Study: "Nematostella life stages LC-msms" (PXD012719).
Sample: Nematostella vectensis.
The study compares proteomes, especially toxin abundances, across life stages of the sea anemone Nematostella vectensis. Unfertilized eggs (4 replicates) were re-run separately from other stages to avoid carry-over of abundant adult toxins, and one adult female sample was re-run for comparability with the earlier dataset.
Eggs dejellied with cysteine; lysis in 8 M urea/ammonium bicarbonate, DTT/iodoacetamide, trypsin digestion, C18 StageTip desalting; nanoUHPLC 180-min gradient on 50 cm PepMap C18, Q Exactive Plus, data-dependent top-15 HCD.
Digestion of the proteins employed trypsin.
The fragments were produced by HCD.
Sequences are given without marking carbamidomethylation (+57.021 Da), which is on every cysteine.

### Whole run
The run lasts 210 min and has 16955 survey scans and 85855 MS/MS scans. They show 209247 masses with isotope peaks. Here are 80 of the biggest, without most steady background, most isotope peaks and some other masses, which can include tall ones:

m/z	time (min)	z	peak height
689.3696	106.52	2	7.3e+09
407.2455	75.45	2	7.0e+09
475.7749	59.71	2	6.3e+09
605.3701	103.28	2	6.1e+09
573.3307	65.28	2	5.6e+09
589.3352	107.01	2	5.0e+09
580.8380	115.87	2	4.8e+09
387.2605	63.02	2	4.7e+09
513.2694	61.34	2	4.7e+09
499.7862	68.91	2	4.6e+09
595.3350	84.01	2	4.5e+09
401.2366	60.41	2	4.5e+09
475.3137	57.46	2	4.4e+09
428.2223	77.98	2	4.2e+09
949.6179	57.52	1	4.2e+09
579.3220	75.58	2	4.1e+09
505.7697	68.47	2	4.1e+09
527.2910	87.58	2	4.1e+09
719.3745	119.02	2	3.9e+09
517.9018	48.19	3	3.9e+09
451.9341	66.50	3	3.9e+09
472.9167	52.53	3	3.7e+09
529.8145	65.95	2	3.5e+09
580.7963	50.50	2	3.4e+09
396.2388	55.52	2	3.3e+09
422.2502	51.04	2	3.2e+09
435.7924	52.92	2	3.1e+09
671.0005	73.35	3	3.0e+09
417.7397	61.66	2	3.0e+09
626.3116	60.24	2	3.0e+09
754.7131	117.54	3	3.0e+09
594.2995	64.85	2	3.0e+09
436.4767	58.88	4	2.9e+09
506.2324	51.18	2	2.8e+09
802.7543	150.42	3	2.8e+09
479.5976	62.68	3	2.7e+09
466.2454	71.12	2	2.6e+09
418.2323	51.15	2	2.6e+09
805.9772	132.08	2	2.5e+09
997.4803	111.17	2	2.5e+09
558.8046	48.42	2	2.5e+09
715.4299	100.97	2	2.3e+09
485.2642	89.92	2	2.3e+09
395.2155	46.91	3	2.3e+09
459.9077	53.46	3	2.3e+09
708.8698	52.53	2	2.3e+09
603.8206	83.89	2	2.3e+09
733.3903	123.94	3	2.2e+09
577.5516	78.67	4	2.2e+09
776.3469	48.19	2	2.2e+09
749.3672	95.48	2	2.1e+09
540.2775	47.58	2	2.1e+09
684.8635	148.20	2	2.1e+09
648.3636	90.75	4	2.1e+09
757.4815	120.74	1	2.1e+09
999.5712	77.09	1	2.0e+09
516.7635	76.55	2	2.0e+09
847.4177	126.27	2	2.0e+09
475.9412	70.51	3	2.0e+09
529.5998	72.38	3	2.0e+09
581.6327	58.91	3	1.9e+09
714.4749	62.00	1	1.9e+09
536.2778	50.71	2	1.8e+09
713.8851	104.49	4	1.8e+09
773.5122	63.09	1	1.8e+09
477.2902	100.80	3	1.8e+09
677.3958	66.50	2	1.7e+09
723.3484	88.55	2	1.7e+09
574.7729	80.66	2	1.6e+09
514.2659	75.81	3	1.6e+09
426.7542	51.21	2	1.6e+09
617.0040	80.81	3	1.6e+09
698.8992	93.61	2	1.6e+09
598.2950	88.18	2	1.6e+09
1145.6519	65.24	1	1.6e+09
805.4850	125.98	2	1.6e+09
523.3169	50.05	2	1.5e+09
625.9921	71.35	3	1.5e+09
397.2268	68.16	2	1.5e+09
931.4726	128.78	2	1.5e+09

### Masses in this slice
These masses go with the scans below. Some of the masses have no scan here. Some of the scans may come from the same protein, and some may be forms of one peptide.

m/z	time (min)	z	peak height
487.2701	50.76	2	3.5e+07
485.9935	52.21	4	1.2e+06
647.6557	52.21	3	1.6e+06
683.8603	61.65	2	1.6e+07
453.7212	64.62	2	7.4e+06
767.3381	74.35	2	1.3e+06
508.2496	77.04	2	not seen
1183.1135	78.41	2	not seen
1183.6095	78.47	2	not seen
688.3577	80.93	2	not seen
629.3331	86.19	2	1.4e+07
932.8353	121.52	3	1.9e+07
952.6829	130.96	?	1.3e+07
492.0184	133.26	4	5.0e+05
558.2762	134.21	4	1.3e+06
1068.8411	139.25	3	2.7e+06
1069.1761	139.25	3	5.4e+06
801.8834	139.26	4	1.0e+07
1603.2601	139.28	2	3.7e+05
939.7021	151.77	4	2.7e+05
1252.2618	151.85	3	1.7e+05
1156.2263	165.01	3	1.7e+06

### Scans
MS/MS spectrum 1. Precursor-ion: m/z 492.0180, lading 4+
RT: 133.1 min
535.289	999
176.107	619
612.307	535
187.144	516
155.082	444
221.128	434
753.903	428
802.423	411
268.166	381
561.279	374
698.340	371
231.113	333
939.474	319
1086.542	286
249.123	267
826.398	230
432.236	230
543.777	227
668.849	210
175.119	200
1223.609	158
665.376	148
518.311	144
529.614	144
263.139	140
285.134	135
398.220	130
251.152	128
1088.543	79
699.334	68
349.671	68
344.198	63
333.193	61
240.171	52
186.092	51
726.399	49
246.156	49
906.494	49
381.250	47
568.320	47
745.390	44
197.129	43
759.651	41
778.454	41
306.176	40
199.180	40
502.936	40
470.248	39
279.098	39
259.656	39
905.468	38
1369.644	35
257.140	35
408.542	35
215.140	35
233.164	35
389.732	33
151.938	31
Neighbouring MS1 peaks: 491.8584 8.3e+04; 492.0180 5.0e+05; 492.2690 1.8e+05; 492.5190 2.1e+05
Leading candidate: FTIPGILHFIQHEWAR, near certain
Peak annotations:
155.082	int(PG)
175.119	y1
187.144	int(TI-CO)
197.129	int(TI-H2O)
215.140	int(TI)
221.128	a2
231.113	b2-H2O
246.156	y2
249.123	b2
251.152	int(LH)
257.140	int(HF-CO)
268.166	int(IPG)
285.134	int(HF)
344.198	b3-H2O
349.671	y5++
381.250	int(IPGI)
398.220	int(LHF)
408.542	y9+++
432.236	y3
470.248	y7++
502.936	y12+++
518.311	int(PGILH)
535.289	y13+++
543.777	y8++
561.279	y4
612.307	y9++
665.376	int(PGILHF)
668.849	y10++
698.340	y5
745.390	y12-NH3++
753.903	y12++
802.423	y13++
826.398	y6
939.474	y7
1086.542	y8
1223.609	y9

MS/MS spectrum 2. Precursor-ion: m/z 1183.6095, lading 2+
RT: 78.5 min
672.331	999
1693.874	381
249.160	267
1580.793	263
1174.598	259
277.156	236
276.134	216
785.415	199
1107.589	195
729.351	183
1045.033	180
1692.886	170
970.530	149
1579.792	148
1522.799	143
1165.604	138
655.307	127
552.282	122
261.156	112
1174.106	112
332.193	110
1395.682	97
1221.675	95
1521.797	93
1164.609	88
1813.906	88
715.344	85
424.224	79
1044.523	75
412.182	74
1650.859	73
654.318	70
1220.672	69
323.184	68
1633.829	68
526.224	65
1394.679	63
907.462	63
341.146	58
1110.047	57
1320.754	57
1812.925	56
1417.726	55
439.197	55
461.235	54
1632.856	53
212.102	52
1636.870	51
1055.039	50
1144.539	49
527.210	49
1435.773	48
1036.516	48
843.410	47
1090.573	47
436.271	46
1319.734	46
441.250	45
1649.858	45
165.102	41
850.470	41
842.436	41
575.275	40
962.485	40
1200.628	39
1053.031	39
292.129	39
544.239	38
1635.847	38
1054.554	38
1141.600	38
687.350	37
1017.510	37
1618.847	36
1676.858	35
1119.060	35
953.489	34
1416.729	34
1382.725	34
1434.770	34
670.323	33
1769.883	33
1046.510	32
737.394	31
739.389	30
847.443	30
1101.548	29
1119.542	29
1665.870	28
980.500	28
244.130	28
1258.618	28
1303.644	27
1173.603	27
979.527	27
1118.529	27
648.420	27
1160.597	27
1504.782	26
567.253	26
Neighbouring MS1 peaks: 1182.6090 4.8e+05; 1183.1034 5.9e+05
Leading candidate: no peptide assigned

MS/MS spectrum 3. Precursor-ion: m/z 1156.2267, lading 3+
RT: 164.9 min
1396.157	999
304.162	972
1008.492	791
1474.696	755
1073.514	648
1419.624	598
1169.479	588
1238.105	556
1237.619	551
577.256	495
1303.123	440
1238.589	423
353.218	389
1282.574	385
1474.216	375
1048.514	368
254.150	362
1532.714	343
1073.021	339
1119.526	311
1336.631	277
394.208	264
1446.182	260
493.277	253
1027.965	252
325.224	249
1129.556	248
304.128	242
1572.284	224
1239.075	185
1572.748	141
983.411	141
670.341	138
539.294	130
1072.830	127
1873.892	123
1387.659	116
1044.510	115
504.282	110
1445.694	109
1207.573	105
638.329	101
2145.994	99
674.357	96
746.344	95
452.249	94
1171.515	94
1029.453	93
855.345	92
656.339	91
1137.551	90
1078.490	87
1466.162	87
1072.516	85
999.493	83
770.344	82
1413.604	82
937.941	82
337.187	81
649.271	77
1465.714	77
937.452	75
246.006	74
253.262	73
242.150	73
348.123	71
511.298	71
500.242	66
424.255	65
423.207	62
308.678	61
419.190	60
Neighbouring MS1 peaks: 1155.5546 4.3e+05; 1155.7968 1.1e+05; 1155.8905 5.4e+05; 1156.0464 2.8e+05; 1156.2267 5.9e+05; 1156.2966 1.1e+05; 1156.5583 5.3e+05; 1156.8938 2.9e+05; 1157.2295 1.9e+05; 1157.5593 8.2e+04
Leading candidate: YSAPVGVWMSEIGTLNQVIHLWQYDSADER as its M+2 isotope, near certain
Peak annotations:
254.150	int(PVG)
304.128	b3-H2O
304.162	y2
348.123	int(MSE)
353.218	int(PVGV)
419.190	b4
500.242	b5-H2O
539.294	int(PVGVW)
577.256	y5
656.339	b7-H2O
670.341	int(PVGVWM)
674.357	b7
855.345	y7
937.452	y15++
983.411	y8
1044.510	y17++
1048.514	y27+++
1073.021	y18++
1073.514	y18++ M+1
1078.490	b10
1129.556	y19++
1169.479	y9
1237.619	y21++
1282.574	y10
1303.123	y22++
1387.659	y23-NH3++
1396.157	y23++
1419.624	y11
1445.694	y24++
1465.714	y25-NH3++
1474.216	y25++
1532.714	y12
1572.284	y27++
1572.748	b28-NH3++
1873.892	y15

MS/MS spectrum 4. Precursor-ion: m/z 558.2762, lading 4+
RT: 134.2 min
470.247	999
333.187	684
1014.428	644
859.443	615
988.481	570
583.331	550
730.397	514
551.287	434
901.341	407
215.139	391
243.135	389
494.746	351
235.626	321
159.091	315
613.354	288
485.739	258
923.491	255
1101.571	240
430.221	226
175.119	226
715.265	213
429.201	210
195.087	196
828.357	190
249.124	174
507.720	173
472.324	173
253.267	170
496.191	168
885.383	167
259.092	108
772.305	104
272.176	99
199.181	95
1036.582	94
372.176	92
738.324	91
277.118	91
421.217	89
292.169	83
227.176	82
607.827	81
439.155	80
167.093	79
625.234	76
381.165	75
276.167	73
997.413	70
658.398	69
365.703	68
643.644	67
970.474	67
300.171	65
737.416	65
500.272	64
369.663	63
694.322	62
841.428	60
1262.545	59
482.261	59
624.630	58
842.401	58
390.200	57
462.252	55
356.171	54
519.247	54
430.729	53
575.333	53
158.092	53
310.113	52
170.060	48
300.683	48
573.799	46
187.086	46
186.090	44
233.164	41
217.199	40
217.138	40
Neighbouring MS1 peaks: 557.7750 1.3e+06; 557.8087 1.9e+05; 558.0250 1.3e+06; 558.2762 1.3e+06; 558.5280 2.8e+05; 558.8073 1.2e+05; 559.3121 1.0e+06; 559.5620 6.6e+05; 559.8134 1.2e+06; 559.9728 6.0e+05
Leading candidate: no reliable match

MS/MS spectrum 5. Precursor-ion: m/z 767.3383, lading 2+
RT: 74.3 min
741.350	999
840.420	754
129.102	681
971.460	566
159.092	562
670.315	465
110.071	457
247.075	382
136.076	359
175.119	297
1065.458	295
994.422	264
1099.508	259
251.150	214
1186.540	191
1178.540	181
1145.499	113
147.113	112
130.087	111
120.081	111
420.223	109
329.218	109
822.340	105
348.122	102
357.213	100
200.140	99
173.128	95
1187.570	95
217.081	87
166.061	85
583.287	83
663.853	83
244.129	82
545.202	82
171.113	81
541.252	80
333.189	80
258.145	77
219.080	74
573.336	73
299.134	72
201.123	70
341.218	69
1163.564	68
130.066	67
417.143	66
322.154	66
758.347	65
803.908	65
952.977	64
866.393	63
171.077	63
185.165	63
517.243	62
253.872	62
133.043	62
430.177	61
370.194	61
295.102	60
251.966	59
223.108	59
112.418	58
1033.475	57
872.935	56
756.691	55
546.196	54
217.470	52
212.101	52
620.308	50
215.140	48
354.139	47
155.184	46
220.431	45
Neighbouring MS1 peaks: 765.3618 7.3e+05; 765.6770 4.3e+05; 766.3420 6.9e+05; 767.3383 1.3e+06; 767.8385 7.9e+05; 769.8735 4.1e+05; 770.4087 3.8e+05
Leading candidate: MDTSQMVASYSSAR, near certain
Peak annotations:
136.076	immonium Y
171.113	int(VA)
175.119	y1
217.081	int(DT)
219.080	a2
247.075	b2
258.145	int(VAS)
333.189	y3
348.122	b3
417.143	b4-H2O
420.223	y4
541.252	y10-H2O++
545.202	b5-H2O
583.287	y5
670.315	y6
741.350	y7
840.420	y8
971.460	y9
1099.508	y10
1186.540	y11

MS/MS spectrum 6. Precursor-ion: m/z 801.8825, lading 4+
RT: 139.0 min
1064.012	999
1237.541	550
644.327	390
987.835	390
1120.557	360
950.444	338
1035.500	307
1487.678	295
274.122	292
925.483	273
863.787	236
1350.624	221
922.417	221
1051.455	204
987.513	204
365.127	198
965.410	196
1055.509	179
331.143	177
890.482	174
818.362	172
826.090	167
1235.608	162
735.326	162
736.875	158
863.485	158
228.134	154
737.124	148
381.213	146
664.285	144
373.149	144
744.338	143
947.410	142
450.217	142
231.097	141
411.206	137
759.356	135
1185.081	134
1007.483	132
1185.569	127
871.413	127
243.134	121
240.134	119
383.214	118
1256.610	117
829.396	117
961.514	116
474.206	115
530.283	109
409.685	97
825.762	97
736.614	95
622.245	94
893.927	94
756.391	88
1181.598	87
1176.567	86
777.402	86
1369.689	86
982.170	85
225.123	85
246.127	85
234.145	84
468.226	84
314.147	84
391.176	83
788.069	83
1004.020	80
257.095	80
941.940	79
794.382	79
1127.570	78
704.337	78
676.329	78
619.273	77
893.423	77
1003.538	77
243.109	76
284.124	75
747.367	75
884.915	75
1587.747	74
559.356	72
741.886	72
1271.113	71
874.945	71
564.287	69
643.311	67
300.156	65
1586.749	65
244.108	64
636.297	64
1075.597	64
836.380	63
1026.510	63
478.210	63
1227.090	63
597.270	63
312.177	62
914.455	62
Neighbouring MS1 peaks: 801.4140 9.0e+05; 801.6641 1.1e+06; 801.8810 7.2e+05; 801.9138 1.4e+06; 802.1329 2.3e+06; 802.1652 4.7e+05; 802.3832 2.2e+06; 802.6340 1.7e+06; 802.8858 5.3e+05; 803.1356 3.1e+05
Leading candidate: LCGFWATELGGLNQAVHIWEYDNFAHR, near certain
Peak annotations:
225.123	int(EL-H2O)
228.134	int(LN)
231.097	int(TE)
243.109	int(NQ)
243.134	int(EL)
246.127	a2
274.122	b2
300.156	int(ELG)
312.177	y2
314.147	int(NQA)
331.143	b3
365.127	int(CGF)
383.214	y3
391.176	int(GFW)
450.217	a4
478.210	b4
530.283	y4
619.273	y9++
636.297	a5
644.327	y5
664.285	b5
735.326	b6
744.338	y11++
747.367	y19+++
759.356	y6
818.362	b7-H2O
829.396	y13++
836.380	b7
884.915	y14-NH3++
893.423	y14++
893.927	y14++ M+1
922.417	y7
941.940	y15-NH3++
947.410	b8-H2O
950.444	y15++
965.410	b8
1035.500	y17++
1051.455	y8
1055.509	y18-NH3++
1064.012	y18++
1120.557	y19++
1176.567	y20-NH3++
1185.081	y20++
1227.090	y21-NH3++
1235.608	y21++
1237.541	y9
1271.113	y22++
1350.624	y10
1487.678	y11
1586.749	y12
1587.747	y12 M+1

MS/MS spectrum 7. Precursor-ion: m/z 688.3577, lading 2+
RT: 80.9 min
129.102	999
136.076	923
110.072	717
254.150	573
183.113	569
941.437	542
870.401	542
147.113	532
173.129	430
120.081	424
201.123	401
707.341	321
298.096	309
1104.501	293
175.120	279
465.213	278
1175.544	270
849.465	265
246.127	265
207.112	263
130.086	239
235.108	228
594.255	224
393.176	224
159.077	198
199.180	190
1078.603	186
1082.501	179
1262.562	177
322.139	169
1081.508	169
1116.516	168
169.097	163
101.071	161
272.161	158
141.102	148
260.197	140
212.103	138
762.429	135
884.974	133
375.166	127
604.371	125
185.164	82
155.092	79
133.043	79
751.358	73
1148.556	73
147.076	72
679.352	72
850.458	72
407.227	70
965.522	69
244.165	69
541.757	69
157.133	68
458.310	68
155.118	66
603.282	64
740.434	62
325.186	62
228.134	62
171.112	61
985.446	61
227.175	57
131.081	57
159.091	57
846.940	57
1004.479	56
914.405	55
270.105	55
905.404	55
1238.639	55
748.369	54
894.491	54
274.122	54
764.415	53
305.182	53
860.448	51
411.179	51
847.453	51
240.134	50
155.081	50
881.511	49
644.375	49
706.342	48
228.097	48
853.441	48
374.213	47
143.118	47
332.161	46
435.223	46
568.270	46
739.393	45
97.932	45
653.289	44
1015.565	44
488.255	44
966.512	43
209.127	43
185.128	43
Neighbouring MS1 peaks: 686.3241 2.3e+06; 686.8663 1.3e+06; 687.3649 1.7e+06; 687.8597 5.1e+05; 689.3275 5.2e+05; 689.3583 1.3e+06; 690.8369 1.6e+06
Leading candidate: HCILDVSGYAIK, very likely
Peak annotations:
110.072	immonium H
129.102	y1-H2O
130.086	y1-NH3
133.043	immonium C(cam)
136.076	immonium Y
147.113	y1
260.197	y2
270.105	a2
298.096	b2
393.176	b3-H2O
411.179	b3
679.352	precursor-H2O++
965.522	y9
1078.603	y10
1116.516	b10
1238.639	y11

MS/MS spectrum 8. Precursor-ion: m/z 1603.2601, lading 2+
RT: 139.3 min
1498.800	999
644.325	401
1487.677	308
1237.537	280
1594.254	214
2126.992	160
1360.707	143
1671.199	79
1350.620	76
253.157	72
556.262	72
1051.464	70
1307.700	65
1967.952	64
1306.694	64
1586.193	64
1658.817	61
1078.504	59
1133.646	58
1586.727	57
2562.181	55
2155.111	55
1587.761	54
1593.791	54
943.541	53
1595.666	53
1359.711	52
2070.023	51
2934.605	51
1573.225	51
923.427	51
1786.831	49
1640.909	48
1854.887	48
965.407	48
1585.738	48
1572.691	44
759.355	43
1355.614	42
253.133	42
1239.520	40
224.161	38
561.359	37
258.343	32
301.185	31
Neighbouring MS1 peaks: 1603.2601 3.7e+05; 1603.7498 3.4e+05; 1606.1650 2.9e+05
Leading candidate: LCGFWATELGGLNQAVHIWEYDNFAHR as its M+1 isotope, very likely
Peak annotations:
644.325	y5
759.355	y6
965.407	b8
1051.464	y8
1078.504	b9
1237.537	y9
1350.620	y10
1487.677	y11
1586.727	y12
1594.254	precursor-NH3++
1854.887	b17
1967.952	b18
2070.023	y17
2126.992	y18

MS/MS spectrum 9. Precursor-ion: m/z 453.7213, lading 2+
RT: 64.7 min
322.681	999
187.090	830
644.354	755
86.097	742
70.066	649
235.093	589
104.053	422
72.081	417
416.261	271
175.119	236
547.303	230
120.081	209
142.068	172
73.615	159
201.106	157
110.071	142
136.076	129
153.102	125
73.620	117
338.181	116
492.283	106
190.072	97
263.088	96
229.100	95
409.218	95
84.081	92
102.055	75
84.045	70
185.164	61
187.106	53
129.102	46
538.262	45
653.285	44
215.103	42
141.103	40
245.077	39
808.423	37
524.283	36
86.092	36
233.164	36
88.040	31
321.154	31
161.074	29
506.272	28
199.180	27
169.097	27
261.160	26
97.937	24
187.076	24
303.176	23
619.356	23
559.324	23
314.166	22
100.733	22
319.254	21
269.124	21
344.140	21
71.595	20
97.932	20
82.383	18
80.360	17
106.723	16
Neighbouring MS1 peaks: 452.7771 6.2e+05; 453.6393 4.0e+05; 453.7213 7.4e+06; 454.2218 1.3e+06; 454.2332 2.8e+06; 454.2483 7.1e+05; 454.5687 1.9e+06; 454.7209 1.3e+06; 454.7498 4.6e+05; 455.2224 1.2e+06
Leading candidate: MMPMLQR, near certain
Peak annotations:
70.066	immonium P
84.045	immonium Q-NH3
86.097	immonium L/I
104.053	immonium M
175.119	y1
201.106	int(MP-CO)
229.100	int(MP)
235.093	a2
245.077	b2-H2O
263.088	b2
303.176	y2
314.166	y5-NH3++
322.681	y5++
416.261	y3
547.303	y4
644.354	y5

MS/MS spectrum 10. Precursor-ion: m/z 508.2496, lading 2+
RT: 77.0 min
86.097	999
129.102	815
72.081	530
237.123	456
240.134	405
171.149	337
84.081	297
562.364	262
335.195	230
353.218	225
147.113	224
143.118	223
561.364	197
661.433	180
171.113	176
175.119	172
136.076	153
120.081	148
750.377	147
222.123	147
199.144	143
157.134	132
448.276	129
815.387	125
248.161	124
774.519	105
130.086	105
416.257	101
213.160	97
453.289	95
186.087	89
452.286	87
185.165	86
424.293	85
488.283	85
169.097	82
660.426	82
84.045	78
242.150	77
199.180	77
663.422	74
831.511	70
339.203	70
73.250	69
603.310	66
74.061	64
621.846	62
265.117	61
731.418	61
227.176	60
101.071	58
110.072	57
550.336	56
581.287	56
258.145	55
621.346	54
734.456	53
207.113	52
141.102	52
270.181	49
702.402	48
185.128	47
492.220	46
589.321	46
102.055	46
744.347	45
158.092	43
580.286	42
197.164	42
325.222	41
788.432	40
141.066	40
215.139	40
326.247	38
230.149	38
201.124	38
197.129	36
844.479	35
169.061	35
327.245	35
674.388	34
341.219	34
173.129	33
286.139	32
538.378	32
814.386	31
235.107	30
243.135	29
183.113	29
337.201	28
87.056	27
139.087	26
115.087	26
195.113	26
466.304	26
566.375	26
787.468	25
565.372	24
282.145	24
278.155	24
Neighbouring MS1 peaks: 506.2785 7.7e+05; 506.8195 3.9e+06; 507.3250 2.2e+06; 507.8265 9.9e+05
Leading candidate: TYFDLAER as its M+1 isotope, toss-up
Peak annotations:
74.061	a1
84.045	immonium E-H2O
86.097	immonium L/I
102.055	immonium E
120.081	immonium F
136.076	immonium Y
158.092	y1-NH3
175.119	y1
237.123	a2
265.117	b2
488.283	y4
603.310	y5
750.377	y6

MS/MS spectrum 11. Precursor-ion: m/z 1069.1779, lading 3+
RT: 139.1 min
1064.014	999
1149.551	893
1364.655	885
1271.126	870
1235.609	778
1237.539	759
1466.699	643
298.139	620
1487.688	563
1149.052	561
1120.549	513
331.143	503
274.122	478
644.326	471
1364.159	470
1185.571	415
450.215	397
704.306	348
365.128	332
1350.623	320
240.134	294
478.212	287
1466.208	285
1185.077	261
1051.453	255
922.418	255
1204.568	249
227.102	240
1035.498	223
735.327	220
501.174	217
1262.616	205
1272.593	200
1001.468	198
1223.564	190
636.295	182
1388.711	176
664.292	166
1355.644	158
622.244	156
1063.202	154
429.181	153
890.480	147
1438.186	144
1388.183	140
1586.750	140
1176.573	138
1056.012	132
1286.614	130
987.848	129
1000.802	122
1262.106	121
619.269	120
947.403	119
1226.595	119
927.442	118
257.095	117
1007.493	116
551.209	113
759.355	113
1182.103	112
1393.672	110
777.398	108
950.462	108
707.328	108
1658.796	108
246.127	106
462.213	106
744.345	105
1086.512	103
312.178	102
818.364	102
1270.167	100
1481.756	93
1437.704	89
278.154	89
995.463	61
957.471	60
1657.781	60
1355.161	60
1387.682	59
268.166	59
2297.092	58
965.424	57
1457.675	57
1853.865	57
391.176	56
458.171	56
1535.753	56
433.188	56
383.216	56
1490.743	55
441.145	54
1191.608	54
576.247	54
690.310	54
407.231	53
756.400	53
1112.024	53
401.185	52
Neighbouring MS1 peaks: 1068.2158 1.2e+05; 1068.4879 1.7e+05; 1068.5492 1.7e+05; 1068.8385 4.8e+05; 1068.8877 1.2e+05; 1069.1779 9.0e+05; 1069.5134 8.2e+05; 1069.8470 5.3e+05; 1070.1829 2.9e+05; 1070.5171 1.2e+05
Leading candidate: LCGFWATELGGLNQAVHIWEYDNFAHR as its M+1 isotope, near certain
Peak annotations:
246.127	a2
274.122	b2
312.178	y2
331.143	b3
365.128	int(CGF)
383.216	y3
391.176	int(GFW)
450.215	a4
462.213	int(GFWA)
478.212	b4
551.209	int(CGFW)
619.269	y9++
636.295	a5
644.326	y5
664.292	b5
735.327	b6
744.345	y11++
759.355	y6
818.364	b7-H2O
922.418	y7
947.403	b8-H2O
950.462	y15++
965.424	b8
1035.498	y17++
1051.453	y8
1064.014	y18++
1120.549	y19++
1176.573	y20-NH3++
1185.077	y20++
1185.571	y20++ M+1
1226.595	y21-H2O++
1235.609	y21++
1237.539	y9
1262.106	y22-H2O++
1262.616	y22-NH3++
1271.126	y22++
1272.593	b22-NH3++
1350.623	y10
1355.161	y23-H2O++
1355.644	y23-NH3++
1364.159	y23++
1364.655	y23++ M+1
1437.704	y24++
1438.186	b25-H2O++
1457.675	y25-NH3++
1466.208	y25++
1466.699	y25++ M+1
1487.688	y11
1586.750	y12
1657.781	y13
1658.796	y13 M+1

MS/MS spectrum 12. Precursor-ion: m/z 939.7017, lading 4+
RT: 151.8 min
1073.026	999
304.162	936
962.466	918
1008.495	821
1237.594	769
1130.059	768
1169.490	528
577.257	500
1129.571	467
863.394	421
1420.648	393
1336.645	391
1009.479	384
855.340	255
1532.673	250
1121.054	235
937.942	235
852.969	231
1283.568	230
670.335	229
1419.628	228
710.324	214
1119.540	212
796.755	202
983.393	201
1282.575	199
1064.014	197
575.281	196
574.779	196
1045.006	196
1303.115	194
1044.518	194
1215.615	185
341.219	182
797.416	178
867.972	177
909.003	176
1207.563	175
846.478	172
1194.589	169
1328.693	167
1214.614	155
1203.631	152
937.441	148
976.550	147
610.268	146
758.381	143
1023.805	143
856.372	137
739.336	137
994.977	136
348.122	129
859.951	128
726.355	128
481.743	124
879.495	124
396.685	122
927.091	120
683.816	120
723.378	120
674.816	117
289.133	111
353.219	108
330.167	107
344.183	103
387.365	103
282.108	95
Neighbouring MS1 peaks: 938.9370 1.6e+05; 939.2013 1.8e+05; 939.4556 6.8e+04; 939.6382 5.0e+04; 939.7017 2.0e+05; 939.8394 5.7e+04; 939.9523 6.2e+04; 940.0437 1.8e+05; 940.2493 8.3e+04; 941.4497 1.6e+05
Leading candidate: CKYSAPVGVWMSEIGTLNQVIHLWQYDSADER as its M+3 isotope, near certain
Peak annotations:
289.133	b2
304.162	y2
330.167	int(SEI)
341.219	int(QVI)
348.122	int(MSE)
353.219	int(PVGV)
481.743	b9++
574.779	b10++
575.281	b10++ M+1
577.257	y5
610.268	b5
670.335	int(PVGVWM)
674.816	b12-H2O++
683.816	b12++
710.324	y11++
739.336	b13-H2O++
855.340	y7
863.394	b8
937.441	y15++
937.942	y15++ M+1
962.466	b9
983.393	y8
1044.518	y17++
1064.014	y18-H2O++
1073.026	y18++
1121.054	y19-NH3++
1129.571	y19++
1169.490	y9
1237.594	y21++
1282.575	y10
1283.568	y10 M+1
1303.115	y22++
1419.628	y11

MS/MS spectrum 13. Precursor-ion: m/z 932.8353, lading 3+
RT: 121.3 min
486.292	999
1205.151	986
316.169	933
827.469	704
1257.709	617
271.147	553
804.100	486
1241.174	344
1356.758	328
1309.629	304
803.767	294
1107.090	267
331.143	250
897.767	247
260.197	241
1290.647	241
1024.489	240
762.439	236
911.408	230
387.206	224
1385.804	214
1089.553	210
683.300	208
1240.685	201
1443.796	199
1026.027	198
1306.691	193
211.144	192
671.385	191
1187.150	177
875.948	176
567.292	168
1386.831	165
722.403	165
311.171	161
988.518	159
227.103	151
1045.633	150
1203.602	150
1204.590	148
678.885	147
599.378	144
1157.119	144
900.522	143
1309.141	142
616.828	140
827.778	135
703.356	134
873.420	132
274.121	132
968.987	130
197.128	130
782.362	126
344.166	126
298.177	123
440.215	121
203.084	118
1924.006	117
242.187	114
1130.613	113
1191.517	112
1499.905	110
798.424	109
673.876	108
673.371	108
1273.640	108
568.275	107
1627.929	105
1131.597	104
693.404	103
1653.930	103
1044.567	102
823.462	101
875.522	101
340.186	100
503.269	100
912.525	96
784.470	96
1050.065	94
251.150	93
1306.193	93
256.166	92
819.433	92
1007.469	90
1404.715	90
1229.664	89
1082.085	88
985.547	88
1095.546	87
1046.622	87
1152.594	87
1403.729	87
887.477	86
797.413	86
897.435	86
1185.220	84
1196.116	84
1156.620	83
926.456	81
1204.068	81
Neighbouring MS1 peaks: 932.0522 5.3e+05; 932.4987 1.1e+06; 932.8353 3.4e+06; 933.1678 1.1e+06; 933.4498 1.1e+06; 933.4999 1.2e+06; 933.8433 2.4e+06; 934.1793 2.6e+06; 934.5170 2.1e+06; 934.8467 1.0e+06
Leading candidate: ALMAPVNEQDVEIKPDGLIYLPEIK as its M+1 isotope, near certain
Peak annotations:
242.187	y2-H2O
260.197	y2
311.171	int(PVN)
316.169	b3
340.186	int(LPE)
387.206	b4
440.215	int(PVNE)
486.292	y4
568.275	int(PVNEQ)
599.378	y5
683.300	int(PVNEQD)
693.404	y12++
762.439	y6
875.522	y7
985.547	y17++
1045.633	y9
1050.065	y18++
1107.090	y19++
1156.620	y20++
1157.119	y20++ M+1
1205.151	y21++
1257.709	y11
1306.193	y23++
1306.691	y23++ M+1
1385.804	y12
1627.929	y14

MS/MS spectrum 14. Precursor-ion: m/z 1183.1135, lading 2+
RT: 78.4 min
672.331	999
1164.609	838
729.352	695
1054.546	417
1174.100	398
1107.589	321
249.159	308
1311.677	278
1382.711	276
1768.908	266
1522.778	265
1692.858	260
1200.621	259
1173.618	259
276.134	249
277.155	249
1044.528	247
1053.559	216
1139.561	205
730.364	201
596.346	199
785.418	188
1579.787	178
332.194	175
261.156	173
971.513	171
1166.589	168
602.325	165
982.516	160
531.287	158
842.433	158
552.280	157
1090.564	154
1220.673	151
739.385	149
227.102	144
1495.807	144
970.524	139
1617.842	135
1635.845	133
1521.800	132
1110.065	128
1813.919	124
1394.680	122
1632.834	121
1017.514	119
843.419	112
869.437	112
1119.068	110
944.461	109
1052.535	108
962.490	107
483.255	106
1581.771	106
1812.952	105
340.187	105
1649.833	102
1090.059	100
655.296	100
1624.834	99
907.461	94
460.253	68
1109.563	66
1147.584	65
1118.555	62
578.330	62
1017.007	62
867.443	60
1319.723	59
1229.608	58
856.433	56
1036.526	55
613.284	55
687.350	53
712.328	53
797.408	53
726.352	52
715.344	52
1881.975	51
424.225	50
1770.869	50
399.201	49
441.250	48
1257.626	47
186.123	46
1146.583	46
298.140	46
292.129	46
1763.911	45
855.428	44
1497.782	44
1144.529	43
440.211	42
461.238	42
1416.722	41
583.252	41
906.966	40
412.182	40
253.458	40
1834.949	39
Leading candidate: GKAPEIGSEIAFPSLQHAAQANK as its M+1 isotope, near certain
Peak annotations:
186.123	b2
261.156	y2
298.140	int(APE)
332.194	y3
340.187	int(PEI)
460.253	y4
461.238	int(EIAF)
483.255	b5
531.287	y5
578.330	b6-H2O
596.346	b6
602.325	y6
613.284	int(PEIGSE)
739.385	y7
856.433	y16++
867.443	y8
869.437	b9
982.516	b10
1017.007	b20++
1017.514	b20++ M+1
1036.526	b11-NH3
1052.535	b21++
1053.559	b11
1054.546	y20++
1090.059	y21++
1090.564	y21++ M+1
1109.563	b22++
1110.065	b22++ M+1
1146.583	y11-H2O
1147.584	y11-NH3
1164.609	y11
1173.618	precursor-H2O++
1174.100	precursor-NH3++
1200.621	b12
1311.677	y12
1382.711	y13
1495.807	y14
1497.782	b15
1624.834	y15
1768.908	y17
1881.975	y18

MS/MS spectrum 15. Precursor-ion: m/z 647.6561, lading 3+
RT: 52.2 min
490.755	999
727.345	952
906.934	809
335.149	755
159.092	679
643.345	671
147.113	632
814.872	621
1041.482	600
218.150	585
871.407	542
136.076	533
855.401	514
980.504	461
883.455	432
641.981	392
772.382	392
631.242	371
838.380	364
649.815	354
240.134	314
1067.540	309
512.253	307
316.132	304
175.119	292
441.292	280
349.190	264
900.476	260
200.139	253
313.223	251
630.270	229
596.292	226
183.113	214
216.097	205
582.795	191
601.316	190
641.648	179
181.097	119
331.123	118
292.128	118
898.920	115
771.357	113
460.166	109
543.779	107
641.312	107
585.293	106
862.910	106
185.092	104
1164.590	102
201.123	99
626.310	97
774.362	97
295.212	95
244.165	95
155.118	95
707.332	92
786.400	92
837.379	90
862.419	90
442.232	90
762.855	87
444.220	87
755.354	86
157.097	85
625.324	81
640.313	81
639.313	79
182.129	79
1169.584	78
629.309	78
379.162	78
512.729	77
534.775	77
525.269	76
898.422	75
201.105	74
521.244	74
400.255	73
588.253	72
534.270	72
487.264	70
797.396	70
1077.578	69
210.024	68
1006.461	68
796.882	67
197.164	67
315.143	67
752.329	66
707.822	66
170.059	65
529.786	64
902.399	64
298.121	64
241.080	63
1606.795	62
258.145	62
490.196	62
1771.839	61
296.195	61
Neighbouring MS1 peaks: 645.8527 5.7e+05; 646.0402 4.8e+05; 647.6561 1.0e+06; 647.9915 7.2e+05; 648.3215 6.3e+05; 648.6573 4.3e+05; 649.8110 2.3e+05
Leading candidate: KALSQDEKWQSQYMAK, near certain
Peak annotations:
136.076	immonium Y
147.113	y1
159.092	immonium W
182.129	b2-H2O
183.113	b2-NH3
200.139	b2
201.123	y2-NH3
216.097	int(SQ)
218.150	y2
240.134	int(EK-H2O)
258.145	int(EK)
292.128	int(QY)
295.212	b3-H2O
296.195	b3-NH3
313.223	b3
315.143	int(WQ)
331.123	int(SQD)
349.190	y3
379.162	int(SQY)
400.255	b4
442.232	b8-NH3++
460.166	int(SQDE)
512.253	y4
512.729	y8-NH3++
521.244	y8++
534.775	b9-H2O++
543.779	b9++
585.293	y9++
625.324	b6-H2O
626.310	b6-NH3
640.313	y5
641.648	precursor-H2O+++
641.981	precursor-NH3+++
643.345	b6
649.815	y10++
707.332	y11++
727.345	y6
755.354	b7-NH3
771.357	y12++
772.382	b7
796.882	b13++
814.872	y13++
838.380	y7-NH3
855.401	y7
862.910	y14-NH3++
871.407	y14++
883.455	b8-NH3
898.422	y15-NH3++
898.920	y15-NH3++ M+1
900.476	b8
906.934	y15++
1041.482	y8
1169.584	y9

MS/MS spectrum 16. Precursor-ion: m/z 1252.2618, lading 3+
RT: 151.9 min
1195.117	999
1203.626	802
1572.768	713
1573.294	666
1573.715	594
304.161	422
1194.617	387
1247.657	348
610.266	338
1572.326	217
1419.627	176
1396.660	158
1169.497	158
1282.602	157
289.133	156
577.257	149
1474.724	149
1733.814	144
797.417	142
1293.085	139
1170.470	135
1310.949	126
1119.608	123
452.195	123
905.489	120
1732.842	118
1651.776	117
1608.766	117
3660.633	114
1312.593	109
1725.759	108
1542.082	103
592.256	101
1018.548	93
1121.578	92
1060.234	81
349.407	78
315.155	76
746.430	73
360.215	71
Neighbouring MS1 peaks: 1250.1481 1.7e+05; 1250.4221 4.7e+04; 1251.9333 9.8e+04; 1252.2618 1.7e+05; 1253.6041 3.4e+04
Leading candidate: CKYSAPVGVWMSEIGTLN[+0.9840]QVIHLWQYDSADER as its M+1 isotope, likely / CKYSAPVGVWMSEIGTLNQ[+0.9840]VIHLWQYDSADER as its M+1 isotope, long shot
Peak annotations, assuming the first:
289.133	b2
304.161	y2
452.195	b3
577.257	y5
592.256	b5-H2O
610.266	b5
1169.497	y9
1396.660	y23++
1419.627	y11
1474.724	y25++
1572.768	y27++
1608.766	b14
1651.776	y29++

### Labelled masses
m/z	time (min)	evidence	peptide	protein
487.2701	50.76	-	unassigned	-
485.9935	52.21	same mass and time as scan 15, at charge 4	KALSQDEKWQSQYMAK	NIPSNAP domain-containing protein (A7S6D8)
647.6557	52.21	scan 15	KALSQDEKWQSQYMAK	NIPSNAP domain-containing protein (A7S6D8)
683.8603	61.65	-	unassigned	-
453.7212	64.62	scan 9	MMPMLQR	NIPSNAP domain-containing protein (A7S6D8)
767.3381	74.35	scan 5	MDTSQMVASYSSAR	Striatin N-terminal domain-containing protein (A7RJ76)
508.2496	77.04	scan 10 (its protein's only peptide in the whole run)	TYFDLAER as its M+1 isotope (uncertain)	NadR/Ttd14 AAA domain-containing protein (A7SXK8), if the peptide is right (rests on one peptide)
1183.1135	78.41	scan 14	GKAPEIGSEIAFPSLQHAAQANK as its M+1 isotope	Protein CDV3 homolog (A7SFV4)
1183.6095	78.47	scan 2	unassigned	-
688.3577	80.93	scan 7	HCILDVSGYAIK	Uncharacterized protein (A7RR66)
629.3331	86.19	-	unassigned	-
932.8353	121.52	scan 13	ALMAPVNEQDVEIKPDGLIYLPEIK as its M+1 isotope	Uncharacterized protein (A7SXZ9)
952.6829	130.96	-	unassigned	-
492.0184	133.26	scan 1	FTIPGILHFIQHEWAR	Striatin N-terminal domain-containing protein (A7RJ76)
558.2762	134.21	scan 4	unassigned	-
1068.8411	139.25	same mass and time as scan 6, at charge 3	LCGFWATELGGLNQAVHIWEYDNFAHR	NIPSNAP domain-containing protein (A7S6D8)
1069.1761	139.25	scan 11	LCGFWATELGGLNQAVHIWEYDNFAHR as its M+1 isotope	NIPSNAP domain-containing protein (A7S6D8)
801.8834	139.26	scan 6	LCGFWATELGGLNQAVHIWEYDNFAHR	NIPSNAP domain-containing protein (A7S6D8)
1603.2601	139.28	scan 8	LCGFWATELGGLNQAVHIWEYDNFAHR as its M+1 isotope	NIPSNAP domain-containing protein (A7S6D8)
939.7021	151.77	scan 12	CKYSAPVGVWMSEIGTLNQVIHLWQYDSADER as its M+3 isotope	NIPSNAP domain-containing protein (A7S6D8)
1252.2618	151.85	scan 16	CKYSAPVGVWMSEIGTLN[+0.9840]QVIHLWQYDSADER as its M+1 isotope (uncertain)	NIPSNAP domain-containing protein (A7S6D8)
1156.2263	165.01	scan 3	YSAPVGVWMSEIGTLNQVIHLWQYDSADER as its M+2 isotope	NIPSNAP domain-containing protein (A7S6D8)

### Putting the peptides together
- Scans 1 and 5: 2 peptides of Striatin N-terminal domain-containing protein (NEMVEDRAFT_v1g83462, A7RJ76). These scans cover residues 2-17 and 505-518 of its 659 residues.
- Scans 3, 6, 8, 9, 11, 12, 15 and 16: 5 peptides of NIPSNAP domain-containing protein (NEMVEDRAFT_v1g186249, A7S6D8). These scans cover residues 65-91, 96-118 and 169-200 of its 241 residues.